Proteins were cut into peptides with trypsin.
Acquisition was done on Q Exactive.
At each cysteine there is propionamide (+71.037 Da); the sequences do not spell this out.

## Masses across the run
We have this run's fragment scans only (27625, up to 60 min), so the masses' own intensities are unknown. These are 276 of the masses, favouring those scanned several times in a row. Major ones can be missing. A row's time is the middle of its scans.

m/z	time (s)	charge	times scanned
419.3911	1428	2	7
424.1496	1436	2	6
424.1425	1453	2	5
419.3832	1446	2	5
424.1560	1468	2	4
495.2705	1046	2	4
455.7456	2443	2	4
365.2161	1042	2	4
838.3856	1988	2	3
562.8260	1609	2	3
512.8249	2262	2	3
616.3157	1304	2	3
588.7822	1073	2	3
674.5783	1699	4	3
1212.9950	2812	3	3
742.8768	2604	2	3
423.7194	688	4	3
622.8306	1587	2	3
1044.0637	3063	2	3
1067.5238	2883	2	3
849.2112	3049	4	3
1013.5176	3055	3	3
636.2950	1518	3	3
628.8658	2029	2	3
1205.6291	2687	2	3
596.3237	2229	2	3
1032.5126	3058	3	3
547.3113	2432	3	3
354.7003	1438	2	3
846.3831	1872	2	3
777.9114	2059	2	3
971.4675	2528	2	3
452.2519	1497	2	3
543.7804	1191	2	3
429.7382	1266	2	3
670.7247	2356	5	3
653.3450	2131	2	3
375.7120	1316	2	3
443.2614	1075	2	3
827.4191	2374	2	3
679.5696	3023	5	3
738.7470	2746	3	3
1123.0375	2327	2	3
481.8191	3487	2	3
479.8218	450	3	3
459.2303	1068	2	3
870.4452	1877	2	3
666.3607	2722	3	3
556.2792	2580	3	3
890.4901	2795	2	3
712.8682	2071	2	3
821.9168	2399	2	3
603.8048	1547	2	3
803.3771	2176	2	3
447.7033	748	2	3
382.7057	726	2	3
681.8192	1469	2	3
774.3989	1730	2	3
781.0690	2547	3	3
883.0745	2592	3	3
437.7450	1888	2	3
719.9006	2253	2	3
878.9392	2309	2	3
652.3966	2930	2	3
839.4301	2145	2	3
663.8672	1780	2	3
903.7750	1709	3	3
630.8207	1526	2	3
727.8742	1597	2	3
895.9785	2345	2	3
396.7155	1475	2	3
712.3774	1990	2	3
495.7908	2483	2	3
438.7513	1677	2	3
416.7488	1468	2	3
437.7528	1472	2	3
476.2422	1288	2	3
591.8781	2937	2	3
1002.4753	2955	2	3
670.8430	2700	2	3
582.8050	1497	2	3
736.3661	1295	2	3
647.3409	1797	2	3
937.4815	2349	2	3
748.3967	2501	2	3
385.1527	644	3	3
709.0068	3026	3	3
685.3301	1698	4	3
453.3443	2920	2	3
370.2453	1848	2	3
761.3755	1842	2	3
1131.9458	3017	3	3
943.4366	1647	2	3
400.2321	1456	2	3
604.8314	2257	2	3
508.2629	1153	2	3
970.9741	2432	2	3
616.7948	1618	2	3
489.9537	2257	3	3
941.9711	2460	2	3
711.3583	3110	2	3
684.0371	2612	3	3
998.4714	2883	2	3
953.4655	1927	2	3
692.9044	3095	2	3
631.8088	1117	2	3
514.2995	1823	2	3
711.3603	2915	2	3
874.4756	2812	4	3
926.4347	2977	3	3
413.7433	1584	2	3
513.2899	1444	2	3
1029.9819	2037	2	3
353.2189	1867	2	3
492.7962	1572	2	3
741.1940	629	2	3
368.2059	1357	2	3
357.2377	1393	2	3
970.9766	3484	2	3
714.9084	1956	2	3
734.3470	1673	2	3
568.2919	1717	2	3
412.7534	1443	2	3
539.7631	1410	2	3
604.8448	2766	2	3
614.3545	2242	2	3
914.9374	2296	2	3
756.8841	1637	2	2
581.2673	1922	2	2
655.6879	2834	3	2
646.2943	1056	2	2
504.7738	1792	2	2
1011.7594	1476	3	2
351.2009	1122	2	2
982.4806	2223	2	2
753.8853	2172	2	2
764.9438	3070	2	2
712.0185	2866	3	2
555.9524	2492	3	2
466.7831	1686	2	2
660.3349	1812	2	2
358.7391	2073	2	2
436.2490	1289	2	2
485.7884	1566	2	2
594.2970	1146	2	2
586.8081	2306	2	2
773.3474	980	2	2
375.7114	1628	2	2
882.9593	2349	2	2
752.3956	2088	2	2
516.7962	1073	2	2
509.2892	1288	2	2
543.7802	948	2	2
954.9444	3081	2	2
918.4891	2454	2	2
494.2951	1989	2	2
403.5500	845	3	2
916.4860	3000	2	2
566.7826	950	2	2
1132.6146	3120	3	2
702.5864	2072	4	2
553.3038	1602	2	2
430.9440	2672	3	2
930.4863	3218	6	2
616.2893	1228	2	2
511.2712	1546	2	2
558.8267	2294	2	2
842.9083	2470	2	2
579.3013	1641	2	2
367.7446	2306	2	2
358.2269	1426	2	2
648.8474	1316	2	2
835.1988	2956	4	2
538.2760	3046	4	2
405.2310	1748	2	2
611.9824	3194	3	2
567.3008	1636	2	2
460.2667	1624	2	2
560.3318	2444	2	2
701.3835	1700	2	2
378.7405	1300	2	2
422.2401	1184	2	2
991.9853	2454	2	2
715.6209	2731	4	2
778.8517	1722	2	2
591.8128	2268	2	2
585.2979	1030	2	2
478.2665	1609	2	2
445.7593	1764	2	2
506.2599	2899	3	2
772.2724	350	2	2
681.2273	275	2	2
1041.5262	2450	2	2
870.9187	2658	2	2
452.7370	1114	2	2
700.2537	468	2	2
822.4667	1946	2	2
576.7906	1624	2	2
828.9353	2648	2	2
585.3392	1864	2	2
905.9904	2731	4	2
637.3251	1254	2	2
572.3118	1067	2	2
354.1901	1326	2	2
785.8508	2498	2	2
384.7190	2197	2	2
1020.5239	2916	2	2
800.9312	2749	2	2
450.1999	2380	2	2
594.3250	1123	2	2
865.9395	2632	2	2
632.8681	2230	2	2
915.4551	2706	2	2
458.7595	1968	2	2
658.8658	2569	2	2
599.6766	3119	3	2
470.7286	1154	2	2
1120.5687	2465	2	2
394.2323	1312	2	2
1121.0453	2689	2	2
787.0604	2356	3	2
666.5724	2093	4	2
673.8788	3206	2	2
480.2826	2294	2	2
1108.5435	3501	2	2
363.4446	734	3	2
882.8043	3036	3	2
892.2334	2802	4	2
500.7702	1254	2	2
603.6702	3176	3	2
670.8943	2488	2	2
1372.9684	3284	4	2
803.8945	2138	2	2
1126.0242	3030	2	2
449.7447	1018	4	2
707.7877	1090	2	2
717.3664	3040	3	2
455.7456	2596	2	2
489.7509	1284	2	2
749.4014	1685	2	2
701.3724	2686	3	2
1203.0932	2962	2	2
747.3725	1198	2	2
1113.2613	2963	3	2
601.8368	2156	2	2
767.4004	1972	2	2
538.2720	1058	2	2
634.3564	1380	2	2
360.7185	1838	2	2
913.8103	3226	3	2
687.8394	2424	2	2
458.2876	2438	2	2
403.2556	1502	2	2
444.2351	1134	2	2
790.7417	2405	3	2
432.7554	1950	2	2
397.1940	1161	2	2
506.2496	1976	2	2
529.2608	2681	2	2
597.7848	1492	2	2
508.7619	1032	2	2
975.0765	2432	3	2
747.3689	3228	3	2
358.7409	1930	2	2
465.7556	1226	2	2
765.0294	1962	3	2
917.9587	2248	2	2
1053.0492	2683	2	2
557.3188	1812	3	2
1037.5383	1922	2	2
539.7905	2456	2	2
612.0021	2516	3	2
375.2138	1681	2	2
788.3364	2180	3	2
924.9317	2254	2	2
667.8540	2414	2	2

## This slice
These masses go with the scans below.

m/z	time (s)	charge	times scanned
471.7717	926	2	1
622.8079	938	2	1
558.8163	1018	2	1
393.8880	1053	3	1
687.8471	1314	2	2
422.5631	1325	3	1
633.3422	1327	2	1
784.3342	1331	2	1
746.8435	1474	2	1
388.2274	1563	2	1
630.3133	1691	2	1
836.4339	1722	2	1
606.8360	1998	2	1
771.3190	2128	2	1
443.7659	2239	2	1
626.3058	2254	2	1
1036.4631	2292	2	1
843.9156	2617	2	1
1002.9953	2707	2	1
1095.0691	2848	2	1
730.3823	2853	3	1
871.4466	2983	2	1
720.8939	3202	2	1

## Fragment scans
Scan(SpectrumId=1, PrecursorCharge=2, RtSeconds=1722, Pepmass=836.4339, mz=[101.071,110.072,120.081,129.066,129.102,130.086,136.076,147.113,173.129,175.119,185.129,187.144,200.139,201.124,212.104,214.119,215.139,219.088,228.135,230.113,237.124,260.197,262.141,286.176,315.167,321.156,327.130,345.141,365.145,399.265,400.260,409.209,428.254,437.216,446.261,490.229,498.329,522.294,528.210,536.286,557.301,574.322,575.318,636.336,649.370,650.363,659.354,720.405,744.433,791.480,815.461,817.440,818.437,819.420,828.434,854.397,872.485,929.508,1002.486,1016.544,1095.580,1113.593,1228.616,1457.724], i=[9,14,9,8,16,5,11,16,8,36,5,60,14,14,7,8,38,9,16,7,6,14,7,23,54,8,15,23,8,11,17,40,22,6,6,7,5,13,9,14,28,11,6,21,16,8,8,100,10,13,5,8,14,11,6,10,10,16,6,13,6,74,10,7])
Marked peaks: nothing assigned
Matches: unidentified

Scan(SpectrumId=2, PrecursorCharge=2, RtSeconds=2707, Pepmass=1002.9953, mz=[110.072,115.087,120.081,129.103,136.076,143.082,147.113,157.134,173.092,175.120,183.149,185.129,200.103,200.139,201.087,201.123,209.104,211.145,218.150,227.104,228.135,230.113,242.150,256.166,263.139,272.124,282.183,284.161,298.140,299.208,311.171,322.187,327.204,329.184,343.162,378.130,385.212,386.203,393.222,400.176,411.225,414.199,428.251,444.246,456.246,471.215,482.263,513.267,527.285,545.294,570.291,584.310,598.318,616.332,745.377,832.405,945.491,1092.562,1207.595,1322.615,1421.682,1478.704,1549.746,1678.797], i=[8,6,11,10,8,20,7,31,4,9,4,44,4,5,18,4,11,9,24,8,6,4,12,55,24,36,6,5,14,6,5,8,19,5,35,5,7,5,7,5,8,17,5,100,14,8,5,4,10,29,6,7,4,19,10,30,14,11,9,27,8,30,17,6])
Marked peaks: int AA-CO 115.087, immonium F 120.081, y1-H2O 129.103, int AA 143.082, y1 147.113, a2 157.134, int AT 173.092, b2 185.129, y2-H2O 200.139, int AE 201.087, y2-NH3 201.123, y2 218.150, int PE 227.104, int AGV 228.135, b3 256.166, int AAE 272.124, int PEA 298.140, a4 299.208, b4 327.204, y3-H2O 329.184, int AAEA 343.162, int DDF 378.130, a5 428.251, y4 444.246, b5 456.246, b6 527.285, y5 545.294, b7 584.310, y6-H2O 598.318, y6 616.332, y7 745.377, y8 832.405, y9 945.491, y10 1092.562, y11 1207.595, y12 1322.615, y13 1421.682, y14 1478.704, y15 1549.746, y16 1678.797
Matches:
1. AIAAEAGVDDFLSEATPEAK (0.99)

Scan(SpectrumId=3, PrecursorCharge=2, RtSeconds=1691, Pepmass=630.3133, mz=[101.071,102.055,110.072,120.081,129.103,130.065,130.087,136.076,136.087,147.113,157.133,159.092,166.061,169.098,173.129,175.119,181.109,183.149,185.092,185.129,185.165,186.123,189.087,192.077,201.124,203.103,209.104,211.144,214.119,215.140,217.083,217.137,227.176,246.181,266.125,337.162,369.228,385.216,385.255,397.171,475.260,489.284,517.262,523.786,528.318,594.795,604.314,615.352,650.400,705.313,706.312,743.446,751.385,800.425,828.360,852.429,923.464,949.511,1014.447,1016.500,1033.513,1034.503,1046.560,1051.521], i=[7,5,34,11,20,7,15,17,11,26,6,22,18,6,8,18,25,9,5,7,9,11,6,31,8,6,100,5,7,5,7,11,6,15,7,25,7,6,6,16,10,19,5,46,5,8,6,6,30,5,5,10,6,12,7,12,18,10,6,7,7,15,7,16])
Marked peaks: immonium Q 101.071, immonium H 110.072, immonium F 120.081, y1-H2O 129.103, y1-NH3 130.087, y1 147.113, immonium W 159.092, a2 181.109, b2 209.104, y2 246.181, int HQ 266.125, b3 337.162, y4 489.284, y9-H2O++ 517.262, y10++ 594.795, y5 604.314, y6 751.385, b8 828.360, y7 852.429, y8 923.464, b9 1014.447, y9-H2O 1033.513, y9-NH3 1034.503, y9 1051.521
Matches:
1. AHQATFDGWVK (0.99)

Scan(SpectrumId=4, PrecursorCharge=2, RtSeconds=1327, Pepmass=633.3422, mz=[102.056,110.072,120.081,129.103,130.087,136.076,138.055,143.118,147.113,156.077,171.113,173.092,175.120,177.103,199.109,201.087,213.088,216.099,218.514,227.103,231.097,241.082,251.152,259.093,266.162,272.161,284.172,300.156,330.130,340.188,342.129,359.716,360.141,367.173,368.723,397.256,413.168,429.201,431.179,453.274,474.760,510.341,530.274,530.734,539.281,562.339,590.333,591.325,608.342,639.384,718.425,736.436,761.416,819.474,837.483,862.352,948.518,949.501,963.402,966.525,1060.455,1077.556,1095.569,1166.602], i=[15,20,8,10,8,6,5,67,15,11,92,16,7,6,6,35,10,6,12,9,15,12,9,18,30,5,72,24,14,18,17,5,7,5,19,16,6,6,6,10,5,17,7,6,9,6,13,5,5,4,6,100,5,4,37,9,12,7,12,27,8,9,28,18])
Marked peaks: immonium E 102.056, immonium H 110.072, y1-H2O 129.103, y1-NH3 130.087, a2 143.118, y1 147.113, b2 171.113, int AE-CO 173.092, int TP 199.109, int AE 201.087, int ET-H2O 213.088, int PE 227.103, int ET 231.097, int EE-H2O 241.082, int IH 251.152, int EE 259.093, y2-H2O 266.162, a3 272.161, y2 284.172, b3 300.156, int AEE 330.130, int PEL 340.188, int EET-H2O 342.129, y6-H2O++ 359.716, int EET 360.141, y6++ 368.723, y3 397.256, b4 429.201, int AEET 431.179, int PELI 453.274, y8-H2O++ 474.760, y4 510.341, y9-H2O++ 539.281, int PELIH 590.333, y5 639.384, y6-H2O 718.425, y6 736.436, y7-H2O 819.474, y7 837.483, y8-H2O 948.518, y8-NH3 949.501, y8 966.525, y9-H2O 1077.556, y9 1095.569, y10 1166.602
Matches:
1. VAEETPELIHK (0.99)

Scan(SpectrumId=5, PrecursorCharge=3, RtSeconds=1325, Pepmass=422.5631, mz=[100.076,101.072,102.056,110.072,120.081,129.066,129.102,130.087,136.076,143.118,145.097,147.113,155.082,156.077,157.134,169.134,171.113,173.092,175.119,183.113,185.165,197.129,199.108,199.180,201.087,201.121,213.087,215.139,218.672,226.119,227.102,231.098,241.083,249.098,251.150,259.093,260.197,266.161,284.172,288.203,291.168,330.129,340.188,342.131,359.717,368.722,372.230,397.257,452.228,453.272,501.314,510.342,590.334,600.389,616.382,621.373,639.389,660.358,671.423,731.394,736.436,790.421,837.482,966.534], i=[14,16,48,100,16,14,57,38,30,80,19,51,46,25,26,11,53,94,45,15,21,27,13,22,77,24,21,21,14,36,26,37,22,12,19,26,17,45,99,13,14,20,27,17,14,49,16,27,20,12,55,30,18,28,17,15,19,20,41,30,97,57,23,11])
The same neutral mass as scan 4, at another charge and at about the same time. The peaks in common include scan 4's y2, y3, y4, y5, y6, y6++, y7 and y8.
Marked peaks: immonium E 102.056, immonium H 110.072, y1-H2O 129.102, y1-NH3 130.087, a2 143.118, y1 147.113, b2 171.113, y2-H2O 266.161, y2 284.172, int AEE 330.129, int PEL 340.188, y6-H2O++ 359.717, y6++ 368.722, y3 397.257, int PELI 453.272, y4 510.342, int PELIH 590.334, y5-H2O 621.373, y5 639.389, y6 736.436, y7 837.482, y8 966.534
Matches:
1. VAEETPELIHK (0.99)

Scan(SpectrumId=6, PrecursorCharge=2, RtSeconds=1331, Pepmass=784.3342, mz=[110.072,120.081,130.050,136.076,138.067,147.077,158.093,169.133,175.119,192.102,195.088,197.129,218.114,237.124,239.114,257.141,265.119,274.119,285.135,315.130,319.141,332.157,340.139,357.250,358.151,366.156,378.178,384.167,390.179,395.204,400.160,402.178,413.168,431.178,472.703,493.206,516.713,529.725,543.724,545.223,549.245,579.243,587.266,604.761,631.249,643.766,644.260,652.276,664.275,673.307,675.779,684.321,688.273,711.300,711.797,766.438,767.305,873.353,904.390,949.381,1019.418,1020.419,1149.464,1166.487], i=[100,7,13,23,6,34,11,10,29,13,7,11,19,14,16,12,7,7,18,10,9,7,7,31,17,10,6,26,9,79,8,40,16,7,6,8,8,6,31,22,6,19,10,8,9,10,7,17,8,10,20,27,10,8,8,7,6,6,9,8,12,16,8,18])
Marked peaks: immonium H 110.072, immonium F 120.081, y1-NH3 130.050, immonium Y 136.076, y1 147.077, int HG 195.088, y2 218.114, a2 237.124, int TH 239.114, int HF-CO 257.141, b2 265.119, int HF 285.135, y3-NH3 315.130, int GFN 319.141, y3 332.157, b3-H2O 384.167, int GFNA 390.179, int HFD 400.160, b3 402.178, b9++ 516.713, b10++ 545.223, b4 549.245, y12-NH3++ 643.766, y12++ 652.276, b5 664.275, y6 673.307, b12++ 675.779, b13++ 711.300, b13++ iso1 711.797, y9 904.390, y10 1019.418, y11-NH3 1149.464, y11 1166.487
Matches:
1. YTHFDSGSHGFNAQ (0.99)

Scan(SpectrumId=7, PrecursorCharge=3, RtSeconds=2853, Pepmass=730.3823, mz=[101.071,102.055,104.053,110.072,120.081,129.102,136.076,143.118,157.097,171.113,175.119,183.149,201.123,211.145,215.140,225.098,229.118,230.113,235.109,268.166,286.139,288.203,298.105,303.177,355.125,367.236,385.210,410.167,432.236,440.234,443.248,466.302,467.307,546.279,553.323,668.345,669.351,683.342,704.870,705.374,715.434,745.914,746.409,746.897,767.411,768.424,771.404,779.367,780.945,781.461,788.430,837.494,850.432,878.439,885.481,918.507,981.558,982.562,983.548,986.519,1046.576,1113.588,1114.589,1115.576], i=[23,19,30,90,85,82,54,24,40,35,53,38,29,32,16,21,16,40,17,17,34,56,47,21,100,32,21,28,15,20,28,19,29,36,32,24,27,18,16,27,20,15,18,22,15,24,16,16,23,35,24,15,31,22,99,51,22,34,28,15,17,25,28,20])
Marked peaks: immonium Q 101.071, immonium F 120.081, immonium Y 136.076, a2 143.118, b2 171.113, y1 175.119, int GLD 286.139, y2 288.203, y9++ 443.248, b7 771.404, y8 788.430, y9 885.481, y10 986.519
Matches:
1. IGQDFPLPTYATPGSAGLDLR (0.90)

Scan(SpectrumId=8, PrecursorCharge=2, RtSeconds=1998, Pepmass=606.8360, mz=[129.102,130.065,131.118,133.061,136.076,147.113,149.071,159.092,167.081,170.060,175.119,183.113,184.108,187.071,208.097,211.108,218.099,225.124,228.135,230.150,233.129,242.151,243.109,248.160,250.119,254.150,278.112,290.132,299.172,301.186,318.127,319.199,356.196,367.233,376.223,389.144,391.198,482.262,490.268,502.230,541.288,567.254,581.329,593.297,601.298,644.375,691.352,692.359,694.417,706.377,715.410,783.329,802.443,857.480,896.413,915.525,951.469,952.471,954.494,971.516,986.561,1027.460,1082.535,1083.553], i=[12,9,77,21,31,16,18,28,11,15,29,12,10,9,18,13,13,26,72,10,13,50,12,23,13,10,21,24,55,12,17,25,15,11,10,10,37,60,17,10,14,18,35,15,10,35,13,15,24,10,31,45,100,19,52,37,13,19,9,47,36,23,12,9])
Marked peaks: y1-H2O 129.102, immonium Y 136.076, y1 147.113, b2-NH3 225.124, y2-H2O 230.150, b2 242.151, y2 248.160, y3-H2O 301.186, y3 319.199, b3 356.196, int YLV 376.223, int NYL 391.198, y4 482.262, int NYLV 490.268, b4-NH3 502.230, y9-H2O++ 541.288, y5 581.329, y6 694.417, y7 857.480, y8-NH3 954.494, y8 971.516
Matches:
1. LQNYLVYATK (0.99)
Looks chimeric with: LNALSAGAEIVR (2+), giving y1 175.119, b2 228.135, b3 299.172, y6 644.375, y7 715.410, y8 802.443, y9 915.525, y10 986.561

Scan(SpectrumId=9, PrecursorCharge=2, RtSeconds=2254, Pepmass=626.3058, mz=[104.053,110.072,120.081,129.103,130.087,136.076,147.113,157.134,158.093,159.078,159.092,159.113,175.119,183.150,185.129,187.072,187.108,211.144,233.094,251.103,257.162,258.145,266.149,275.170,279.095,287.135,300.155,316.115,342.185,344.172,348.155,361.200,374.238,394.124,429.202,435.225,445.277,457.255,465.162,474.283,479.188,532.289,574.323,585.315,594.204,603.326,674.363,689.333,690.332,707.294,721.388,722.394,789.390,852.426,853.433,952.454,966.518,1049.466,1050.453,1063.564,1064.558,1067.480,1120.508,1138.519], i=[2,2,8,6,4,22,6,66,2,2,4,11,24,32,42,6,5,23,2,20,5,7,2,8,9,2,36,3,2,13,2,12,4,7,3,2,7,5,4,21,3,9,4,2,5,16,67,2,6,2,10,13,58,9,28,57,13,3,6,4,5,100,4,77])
Marked peaks: immonium Y 136.076, a2 157.134, y1-NH3 158.093, int AD-CO 159.078, immonium W 159.092, y1 175.119, b2 185.129, int AD 187.072, b3 300.155, int DAE 316.115, y2-NH3 344.172, y2 361.200, int DYD 394.124, y3-NH3 457.255, int ADYD 465.162, y3 474.283, y4-H2O 585.315, y4 603.326, y5 674.363, y6 789.390, y7 952.454, y8-H2O 1049.466, y8-NH3 1050.453, y8 1067.480, y9-H2O 1120.508, y9 1138.519
Matches:
1. IADYDAELWR (0.99)

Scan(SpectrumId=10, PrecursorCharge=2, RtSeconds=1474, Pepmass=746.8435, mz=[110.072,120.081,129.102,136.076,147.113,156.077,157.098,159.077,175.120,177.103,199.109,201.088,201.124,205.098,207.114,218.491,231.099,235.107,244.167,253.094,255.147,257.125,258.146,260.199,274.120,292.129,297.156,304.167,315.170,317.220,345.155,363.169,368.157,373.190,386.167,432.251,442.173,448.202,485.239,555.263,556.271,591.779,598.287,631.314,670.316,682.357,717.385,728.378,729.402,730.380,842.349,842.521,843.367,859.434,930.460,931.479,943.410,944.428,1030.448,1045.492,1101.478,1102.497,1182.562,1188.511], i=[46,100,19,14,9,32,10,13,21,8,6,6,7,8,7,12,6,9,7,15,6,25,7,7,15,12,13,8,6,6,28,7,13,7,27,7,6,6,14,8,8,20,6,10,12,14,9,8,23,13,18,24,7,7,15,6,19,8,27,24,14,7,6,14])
Marked peaks: immonium H 110.072, immonium F 120.081, immonium Y 136.076, y1 175.120, y2 304.167, b3 448.202, y10++ 591.779, y5 631.314, y7 859.434, y8 930.460, y9 1045.492, y10 1182.562
Matches:
1. FYHDALDVNNER (0.99)

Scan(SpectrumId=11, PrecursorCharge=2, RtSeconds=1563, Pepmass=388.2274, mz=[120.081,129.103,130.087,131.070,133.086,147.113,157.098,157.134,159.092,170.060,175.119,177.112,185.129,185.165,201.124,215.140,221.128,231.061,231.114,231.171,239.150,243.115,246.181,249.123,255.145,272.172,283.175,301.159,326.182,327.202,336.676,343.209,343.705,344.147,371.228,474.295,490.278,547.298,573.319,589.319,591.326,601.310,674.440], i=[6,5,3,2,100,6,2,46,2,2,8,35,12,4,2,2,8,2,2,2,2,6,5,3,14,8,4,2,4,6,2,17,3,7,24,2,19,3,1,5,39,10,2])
Marked peaks: immonium F 120.081, a2 157.134, y1 175.119, b2 185.129, int LT 215.140, int TF-CO 221.128, int TF-H2O 231.114, int TF 249.123, y2-NH3 255.145, y2 272.172, y3-NH3 326.182, y3 343.209, y6-H2O++ 343.705, y4 490.278, y5-H2O 573.319, y5 591.326
Matches:
1. ALTFAPR (0.99)

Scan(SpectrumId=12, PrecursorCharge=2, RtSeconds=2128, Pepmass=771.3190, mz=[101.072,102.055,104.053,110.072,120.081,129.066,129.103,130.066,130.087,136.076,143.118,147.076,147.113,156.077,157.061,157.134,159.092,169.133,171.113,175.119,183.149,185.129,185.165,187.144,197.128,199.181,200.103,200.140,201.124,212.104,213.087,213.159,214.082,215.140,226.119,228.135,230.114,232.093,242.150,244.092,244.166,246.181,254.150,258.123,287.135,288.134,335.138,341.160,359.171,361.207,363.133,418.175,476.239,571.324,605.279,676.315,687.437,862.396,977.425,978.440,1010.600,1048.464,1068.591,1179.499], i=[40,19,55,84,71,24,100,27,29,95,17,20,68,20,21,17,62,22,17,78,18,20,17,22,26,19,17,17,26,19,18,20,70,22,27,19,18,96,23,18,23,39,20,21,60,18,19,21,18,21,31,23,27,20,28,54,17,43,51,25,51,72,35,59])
Marked peaks: immonium E 102.055, immonium M 104.053, y1-H2O 129.103, y1-NH3 130.087, a2 147.076, y1 147.113, b2-H2O 157.061, immonium W 159.092, b3-H2O 214.082, b3 232.093, y2 246.181, a4 335.138, y3 361.207, b4 363.133, y4 476.239, y5 605.279, y6 676.315, y7 862.396, y8 977.425, y9 1048.464, y10 1179.499
Matches:
1. SSGMMADWAEDDVK (0.99)

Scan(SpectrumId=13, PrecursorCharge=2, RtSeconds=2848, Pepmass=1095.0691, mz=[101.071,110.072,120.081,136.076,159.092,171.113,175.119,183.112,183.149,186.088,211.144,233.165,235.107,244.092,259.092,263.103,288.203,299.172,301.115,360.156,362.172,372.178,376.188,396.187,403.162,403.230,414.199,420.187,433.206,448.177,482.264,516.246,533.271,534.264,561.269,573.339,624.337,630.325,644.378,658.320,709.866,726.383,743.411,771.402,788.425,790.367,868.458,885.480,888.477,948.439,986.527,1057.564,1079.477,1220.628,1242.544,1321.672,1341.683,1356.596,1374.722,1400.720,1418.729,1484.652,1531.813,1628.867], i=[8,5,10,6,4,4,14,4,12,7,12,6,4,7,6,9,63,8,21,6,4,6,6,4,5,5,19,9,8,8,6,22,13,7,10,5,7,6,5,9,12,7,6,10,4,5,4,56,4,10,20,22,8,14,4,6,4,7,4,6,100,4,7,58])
The same neutral mass as scan 7, at another charge and at about the same time. The peaks in common include that scan's b2, b7, y1, y2, y8, y9 and y10.
Marked peaks: immonium Q 101.071, immonium F 120.081, immonium Y 136.076, b2 171.113, y1 175.119, int PL-CO 183.149, int GQ 186.088, int PL 211.144, int YA 235.107, int QD 244.092, int DF 263.103, y2 288.203, b3 299.172, int GQD 301.115, int DFP 360.156, int PTY 362.172, b4-H2O 396.187, y3 403.230, b4 414.199, int PTYA 433.206, a5 533.271, b5 561.269, y5 573.339, a6 630.325, y6 644.378, b6 658.320, y14++ 709.866, a7 743.411, b7 771.402, y8 788.425, b8 868.458, y9 885.480, y17++ 888.477, y10 986.527, y11 1057.564, y12 1220.628, y13 1321.672, y14-H2O 1400.720, y14 1418.729, y15 1531.813, y16 1628.867
Matches:
1. IGQDFPLPTYATPGSAGLDLR (0.99)

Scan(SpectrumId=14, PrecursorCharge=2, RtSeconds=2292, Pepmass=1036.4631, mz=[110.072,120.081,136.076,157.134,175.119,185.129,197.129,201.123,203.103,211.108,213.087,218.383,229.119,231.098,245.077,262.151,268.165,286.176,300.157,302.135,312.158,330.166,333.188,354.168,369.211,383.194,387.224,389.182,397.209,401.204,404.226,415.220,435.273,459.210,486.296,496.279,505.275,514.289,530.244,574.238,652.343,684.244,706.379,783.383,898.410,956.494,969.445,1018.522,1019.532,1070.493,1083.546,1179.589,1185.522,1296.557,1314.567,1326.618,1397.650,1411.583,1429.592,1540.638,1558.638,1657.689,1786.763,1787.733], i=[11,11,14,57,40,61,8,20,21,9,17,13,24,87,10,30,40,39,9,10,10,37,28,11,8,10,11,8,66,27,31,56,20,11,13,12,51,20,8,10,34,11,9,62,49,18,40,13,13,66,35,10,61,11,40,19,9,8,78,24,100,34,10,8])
Marked peaks: immonium F 120.081, a2 157.134, y1 175.119, b2 185.129, int EV-CO 201.123, int TE-CO 203.103, int EV-H2O 211.108, int TE-H2O 213.087, int EV 229.119, int TE 231.098, int ED 245.077, y2 262.151, b3-H2O 268.165, b3 286.176, int TEV-H2O 312.158, int TEV 330.166, y3 333.188, a4 387.224, b4-H2O 397.209, y4 404.226, b4 415.220, int TEVE 459.210, a5 486.296, b5-H2O 496.279, y5 505.275, b5 514.289, y6 652.343, y7 783.383, y8 898.410, y9 969.445, y10 1070.493, y11 1185.522, y12-H2O 1296.557, y12 1314.567, y13-H2O 1411.583, y13 1429.592, y14-H2O 1540.638, y14 1558.638, y15 1657.689
Matches:
1. AITEVEDEDTADMFTAASR (0.99)

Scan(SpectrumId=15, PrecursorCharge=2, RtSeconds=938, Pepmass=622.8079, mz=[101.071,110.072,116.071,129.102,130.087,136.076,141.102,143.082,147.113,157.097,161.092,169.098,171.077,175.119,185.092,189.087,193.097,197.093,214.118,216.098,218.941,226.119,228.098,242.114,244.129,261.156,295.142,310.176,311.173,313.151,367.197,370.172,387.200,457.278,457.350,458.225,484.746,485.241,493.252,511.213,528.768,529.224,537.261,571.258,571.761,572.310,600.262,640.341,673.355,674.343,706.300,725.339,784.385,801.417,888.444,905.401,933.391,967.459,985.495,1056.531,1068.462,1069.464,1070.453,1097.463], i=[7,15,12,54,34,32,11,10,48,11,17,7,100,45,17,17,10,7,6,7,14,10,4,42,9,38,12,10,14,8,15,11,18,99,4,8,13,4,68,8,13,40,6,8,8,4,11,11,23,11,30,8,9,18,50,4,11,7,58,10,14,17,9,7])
Marked peaks: immonium Q 101.071, y1-H2O 129.102, y1-NH3 130.087, int AP-CO 141.102, y1 147.113, int PS-CO 157.097, a2 161.092, int AP 169.098, b2-H2O 171.077, int PS 185.092, b2 189.087, int VN 214.118, int SQ 216.098, b3-H2O 242.114, y2-NH3 244.129, y2 261.156, int PSQ-H2O 295.142, int PVN 311.173, int PSQ 313.151, y4 457.278, y9++ 493.252, y10++ 528.768, int PSQTD 529.224, y5 572.310, y6 673.355, y7-NH3 784.385, y7 801.417, y8 888.444, y9 985.495, y10 1056.531
Matches:
1. STAPSQTDPVNK (0.99)

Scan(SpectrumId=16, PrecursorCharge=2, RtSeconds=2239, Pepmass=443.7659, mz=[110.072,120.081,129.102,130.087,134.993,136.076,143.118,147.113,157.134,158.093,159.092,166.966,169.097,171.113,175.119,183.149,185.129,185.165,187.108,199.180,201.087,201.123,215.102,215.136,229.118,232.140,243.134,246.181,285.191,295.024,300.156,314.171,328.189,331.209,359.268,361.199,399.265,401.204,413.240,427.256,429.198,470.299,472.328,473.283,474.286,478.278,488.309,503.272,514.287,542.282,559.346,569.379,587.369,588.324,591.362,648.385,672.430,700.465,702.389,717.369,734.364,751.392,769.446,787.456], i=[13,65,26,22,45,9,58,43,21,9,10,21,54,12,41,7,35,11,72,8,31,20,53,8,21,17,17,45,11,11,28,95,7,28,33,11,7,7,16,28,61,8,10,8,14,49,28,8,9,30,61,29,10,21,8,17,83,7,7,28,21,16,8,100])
Marked peaks: y1-H2O 129.102, y1-NH3 130.087, y1 147.113, a2 187.108, b2 215.102, y2 246.181, int DLA 300.156, int LAE 314.171, b3 328.189, y3 359.268, int AELV 413.240, int LAEL 427.256, int DLAE 429.198, y4-H2O 470.299, y4 488.309, y5 559.346, y6 672.430, y7-H2O 769.446, y7 787.456
Matches:
1. VDLAELVK (0.99)

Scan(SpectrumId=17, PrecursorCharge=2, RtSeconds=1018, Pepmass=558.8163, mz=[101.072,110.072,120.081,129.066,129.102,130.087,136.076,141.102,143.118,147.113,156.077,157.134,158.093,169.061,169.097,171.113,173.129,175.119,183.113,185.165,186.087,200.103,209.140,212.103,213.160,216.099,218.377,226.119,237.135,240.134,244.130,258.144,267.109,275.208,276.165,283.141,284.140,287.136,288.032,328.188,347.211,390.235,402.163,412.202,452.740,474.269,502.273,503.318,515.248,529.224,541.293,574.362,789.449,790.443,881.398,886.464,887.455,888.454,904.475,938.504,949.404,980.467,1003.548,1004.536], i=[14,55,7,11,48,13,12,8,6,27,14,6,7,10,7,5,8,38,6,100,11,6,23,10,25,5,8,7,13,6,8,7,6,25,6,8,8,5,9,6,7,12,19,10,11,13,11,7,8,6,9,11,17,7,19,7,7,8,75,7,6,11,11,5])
Marked peaks: immonium Q 101.072, y1-H2O 129.102, y1-NH3 130.087, y1 147.113, a2 185.165, int QA 200.103, b2 213.160, int SQ 216.099, int DK 244.130, y2 275.208, int SQA 287.136, b3 328.188, y3 390.235, int DSQA 402.163, y8++ 452.740, y9++ 502.273, y4 503.318, y5 574.362, y7 789.449, y8-H2O 886.464, y8-NH3 887.455, y8-NH3 iso1 888.454, y8 904.475, y9 1003.548
Matches:
1. LVDSQAIDKK (0.99)

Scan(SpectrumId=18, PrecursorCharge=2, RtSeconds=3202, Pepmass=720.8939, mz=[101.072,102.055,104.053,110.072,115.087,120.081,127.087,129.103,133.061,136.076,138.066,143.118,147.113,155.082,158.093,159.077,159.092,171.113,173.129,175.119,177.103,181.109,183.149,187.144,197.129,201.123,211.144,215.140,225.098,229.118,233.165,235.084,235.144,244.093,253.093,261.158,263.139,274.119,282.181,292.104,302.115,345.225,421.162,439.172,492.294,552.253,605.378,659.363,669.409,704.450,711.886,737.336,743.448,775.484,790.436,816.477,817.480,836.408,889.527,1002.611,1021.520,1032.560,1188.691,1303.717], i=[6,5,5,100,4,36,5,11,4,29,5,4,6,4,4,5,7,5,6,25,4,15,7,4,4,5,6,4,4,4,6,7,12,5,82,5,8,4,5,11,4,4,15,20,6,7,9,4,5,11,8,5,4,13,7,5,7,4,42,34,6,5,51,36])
Marked peaks: immonium H 110.072, immonium F 120.081, int AV-CO 143.118, y1-NH3 158.093, immonium W 159.092, int AV 171.113, y1 175.119, a2 225.098, int LF-CO 233.165, b2-H2O 235.084, b2 253.093, int LF 261.158, int DW-CO 274.119, int DW 302.115, y3 345.225, b3-H2O 421.162, b3 439.172, y4 492.294, b4 552.253, y5 605.378, y6 704.450, precursor-H2O++ 711.886, b6 737.336, y7 775.484, b7 836.408, y8 889.527, y9 1002.611, y10 1188.691, y11 1303.717
Matches:
1. HDWLNAVLFAVR (0.99)

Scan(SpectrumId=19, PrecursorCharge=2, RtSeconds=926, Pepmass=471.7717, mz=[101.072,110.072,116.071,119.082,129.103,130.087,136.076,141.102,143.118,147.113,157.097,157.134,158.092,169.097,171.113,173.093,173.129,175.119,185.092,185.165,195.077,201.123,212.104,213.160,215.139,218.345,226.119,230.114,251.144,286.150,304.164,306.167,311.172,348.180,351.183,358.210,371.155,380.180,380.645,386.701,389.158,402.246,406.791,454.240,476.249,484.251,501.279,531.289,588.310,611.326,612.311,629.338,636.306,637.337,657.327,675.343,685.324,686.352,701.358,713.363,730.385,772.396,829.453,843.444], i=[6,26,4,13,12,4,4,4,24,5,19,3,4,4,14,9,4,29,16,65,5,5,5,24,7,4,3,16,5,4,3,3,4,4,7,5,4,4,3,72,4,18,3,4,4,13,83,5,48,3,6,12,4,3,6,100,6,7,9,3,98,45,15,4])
Marked peaks: immonium Q 101.072, y1-NH3 158.092, y1 175.119, a2 185.165, b2 213.160, y4++ 251.144, y2-NH3 286.150, y5-H2O++ 306.167, y4-NH3 484.251, y4 501.279, y5-H2O 611.326, y5-NH3 612.311, y5 629.338, y6-NH3 713.363, y6 730.385, y7 829.453
Matches:
1. IVTQPTQR (0.99)

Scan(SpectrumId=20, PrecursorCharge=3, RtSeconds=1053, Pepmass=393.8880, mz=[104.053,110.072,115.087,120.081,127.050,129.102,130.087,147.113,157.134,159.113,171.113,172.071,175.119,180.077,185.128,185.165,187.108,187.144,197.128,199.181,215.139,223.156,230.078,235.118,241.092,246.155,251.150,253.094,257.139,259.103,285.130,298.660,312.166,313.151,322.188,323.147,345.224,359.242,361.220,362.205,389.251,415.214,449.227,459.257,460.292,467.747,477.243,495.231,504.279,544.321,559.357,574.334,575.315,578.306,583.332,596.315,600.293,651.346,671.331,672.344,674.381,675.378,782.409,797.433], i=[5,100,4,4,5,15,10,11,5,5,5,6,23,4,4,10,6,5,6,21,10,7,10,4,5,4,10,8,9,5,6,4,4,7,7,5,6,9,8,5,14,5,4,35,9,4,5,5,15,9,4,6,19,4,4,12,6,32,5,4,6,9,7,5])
Marked peaks: immonium H 110.072, y1-H2O 129.102, y1-NH3 130.087, y1 147.113, a2 199.181, int GNS-H2O 241.092, int GNS 259.103, y6++ 298.660, int PGSA 313.151, y4 362.205, y5 459.257, y10++ 477.243, y6-H2O 578.306, y6 596.315, y8 782.409
Matches:
1. ILGNSVHPGSAK (0.99)
Looks chimeric with: HLAALAGQHMK (3+), giving b2 251.150, b3 322.188, y3 415.214, y5 600.293, y6 671.331

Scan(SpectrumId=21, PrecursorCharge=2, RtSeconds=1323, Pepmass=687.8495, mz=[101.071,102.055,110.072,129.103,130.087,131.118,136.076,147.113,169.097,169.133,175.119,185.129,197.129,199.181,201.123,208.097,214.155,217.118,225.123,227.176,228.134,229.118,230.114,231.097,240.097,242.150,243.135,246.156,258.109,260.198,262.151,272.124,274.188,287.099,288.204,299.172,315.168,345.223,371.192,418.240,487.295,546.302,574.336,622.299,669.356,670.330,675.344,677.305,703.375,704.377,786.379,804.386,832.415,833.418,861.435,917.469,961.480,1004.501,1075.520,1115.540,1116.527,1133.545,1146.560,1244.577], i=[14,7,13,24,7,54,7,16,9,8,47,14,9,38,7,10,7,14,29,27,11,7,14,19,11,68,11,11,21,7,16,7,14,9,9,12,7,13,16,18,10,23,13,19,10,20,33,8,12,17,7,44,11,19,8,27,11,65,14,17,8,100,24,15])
Marked peaks: immonium Q 101.071, immonium E 102.055, y1 175.119, int SL 201.123, a2 214.155, b2-NH3 225.123, int QE-CO 230.114, int QE-H2O 240.097, b2 242.150, int LE 243.135, int QE 258.109, y2 262.151, b3 371.192, y4 418.240, y5 546.302, y11-H2O++ 622.299, y6 675.344, y7-H2O 786.379, y7 804.386, y8 917.469, y9 1004.501, y10-H2O 1115.540, y10-NH3 1116.527, y10 1133.545, y11-NH3 1244.577
Matches:
1. LQESLEEQGVSR (0.99)

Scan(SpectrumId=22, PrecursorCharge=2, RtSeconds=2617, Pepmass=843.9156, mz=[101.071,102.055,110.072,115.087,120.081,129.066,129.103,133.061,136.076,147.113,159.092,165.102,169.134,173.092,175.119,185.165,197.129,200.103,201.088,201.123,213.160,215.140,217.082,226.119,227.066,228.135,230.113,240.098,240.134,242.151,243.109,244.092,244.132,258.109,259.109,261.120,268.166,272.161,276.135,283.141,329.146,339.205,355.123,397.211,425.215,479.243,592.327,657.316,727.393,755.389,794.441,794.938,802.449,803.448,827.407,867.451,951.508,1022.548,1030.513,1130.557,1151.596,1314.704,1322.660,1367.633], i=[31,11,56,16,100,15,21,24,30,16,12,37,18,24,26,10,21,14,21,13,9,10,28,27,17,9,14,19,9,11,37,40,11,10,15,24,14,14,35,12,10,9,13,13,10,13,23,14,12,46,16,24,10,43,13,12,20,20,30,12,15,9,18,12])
Marked peaks: nothing assigned
Matches: no peptide assigned

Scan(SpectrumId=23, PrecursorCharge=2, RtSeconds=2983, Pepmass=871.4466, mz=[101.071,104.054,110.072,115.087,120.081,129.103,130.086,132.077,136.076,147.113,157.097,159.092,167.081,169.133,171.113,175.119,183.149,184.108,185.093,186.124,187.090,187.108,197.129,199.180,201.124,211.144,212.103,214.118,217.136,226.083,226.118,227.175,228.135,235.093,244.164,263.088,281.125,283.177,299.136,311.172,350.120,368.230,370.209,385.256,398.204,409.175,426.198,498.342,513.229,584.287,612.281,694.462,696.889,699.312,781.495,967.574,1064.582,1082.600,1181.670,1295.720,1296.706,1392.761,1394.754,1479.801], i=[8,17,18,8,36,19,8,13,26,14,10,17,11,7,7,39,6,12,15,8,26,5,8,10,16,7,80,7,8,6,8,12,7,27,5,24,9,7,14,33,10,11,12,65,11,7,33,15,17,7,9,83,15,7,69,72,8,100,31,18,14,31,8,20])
Marked peaks: immonium M 104.054, int SP-CO 157.097, immonium W 159.092, int SP-H2O 167.081, int PV-CO 169.133, y1 175.119, int LP-CO 183.149, int PN-CO 184.108, int SP 185.093, int NV-CO 186.124, int PV 197.129, int LP 211.144, int PN 212.103, int NV 214.118, a2 235.093, b2 263.088, int SPN-H2O 281.125, int SPN 299.136, int PNV 311.172, b3 350.120, y3-NH3 368.230, y3 385.256, int SPNV 398.204, int PNVD 426.198, y4 498.342, int PNVDW 612.281, y6 694.462, y12++ 696.889, int PNVDWS 699.312, y7 781.495, y8 967.574, y9-H2O 1064.582, y9 1082.600, y10 1181.670, y11 1295.720, y12 1392.761, y13 1479.801
Matches:
1. MMSPNVDWSPVLPIR (0.99)

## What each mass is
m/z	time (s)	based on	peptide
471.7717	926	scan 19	IVTQPTQR
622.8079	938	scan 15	STAPSQTDPVNK
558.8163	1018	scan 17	LVDSQAIDKK
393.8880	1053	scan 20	ILGNSVHPGSAK
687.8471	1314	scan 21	LQESLEEQGVSR
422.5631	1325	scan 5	VAEETPELIHK
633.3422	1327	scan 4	VAEETPELIHK
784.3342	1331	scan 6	YTHFDSGSHGFNAQ
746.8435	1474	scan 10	FYHDALDVNNER
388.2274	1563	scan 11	ALTFAPR
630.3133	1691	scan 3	AHQATFDGWVK
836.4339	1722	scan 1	unknown
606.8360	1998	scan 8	LQNYLVYATK
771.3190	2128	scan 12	SSGMMADWAEDDVK
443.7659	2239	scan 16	VDLAELVK
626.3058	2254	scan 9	IADYDAELWR
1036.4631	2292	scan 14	AITEVEDEDTADMFTAASR
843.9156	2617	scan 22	unknown
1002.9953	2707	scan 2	AIAAEAGVDDFLSEATPEAK
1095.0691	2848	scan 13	IGQDFPLPTYATPGSAGLDLR
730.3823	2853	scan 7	IGQDFPLPTYATPGSAGLDLR
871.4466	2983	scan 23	MMSPNVDWSPVLPIR
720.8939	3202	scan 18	HDWLNAVLFAVR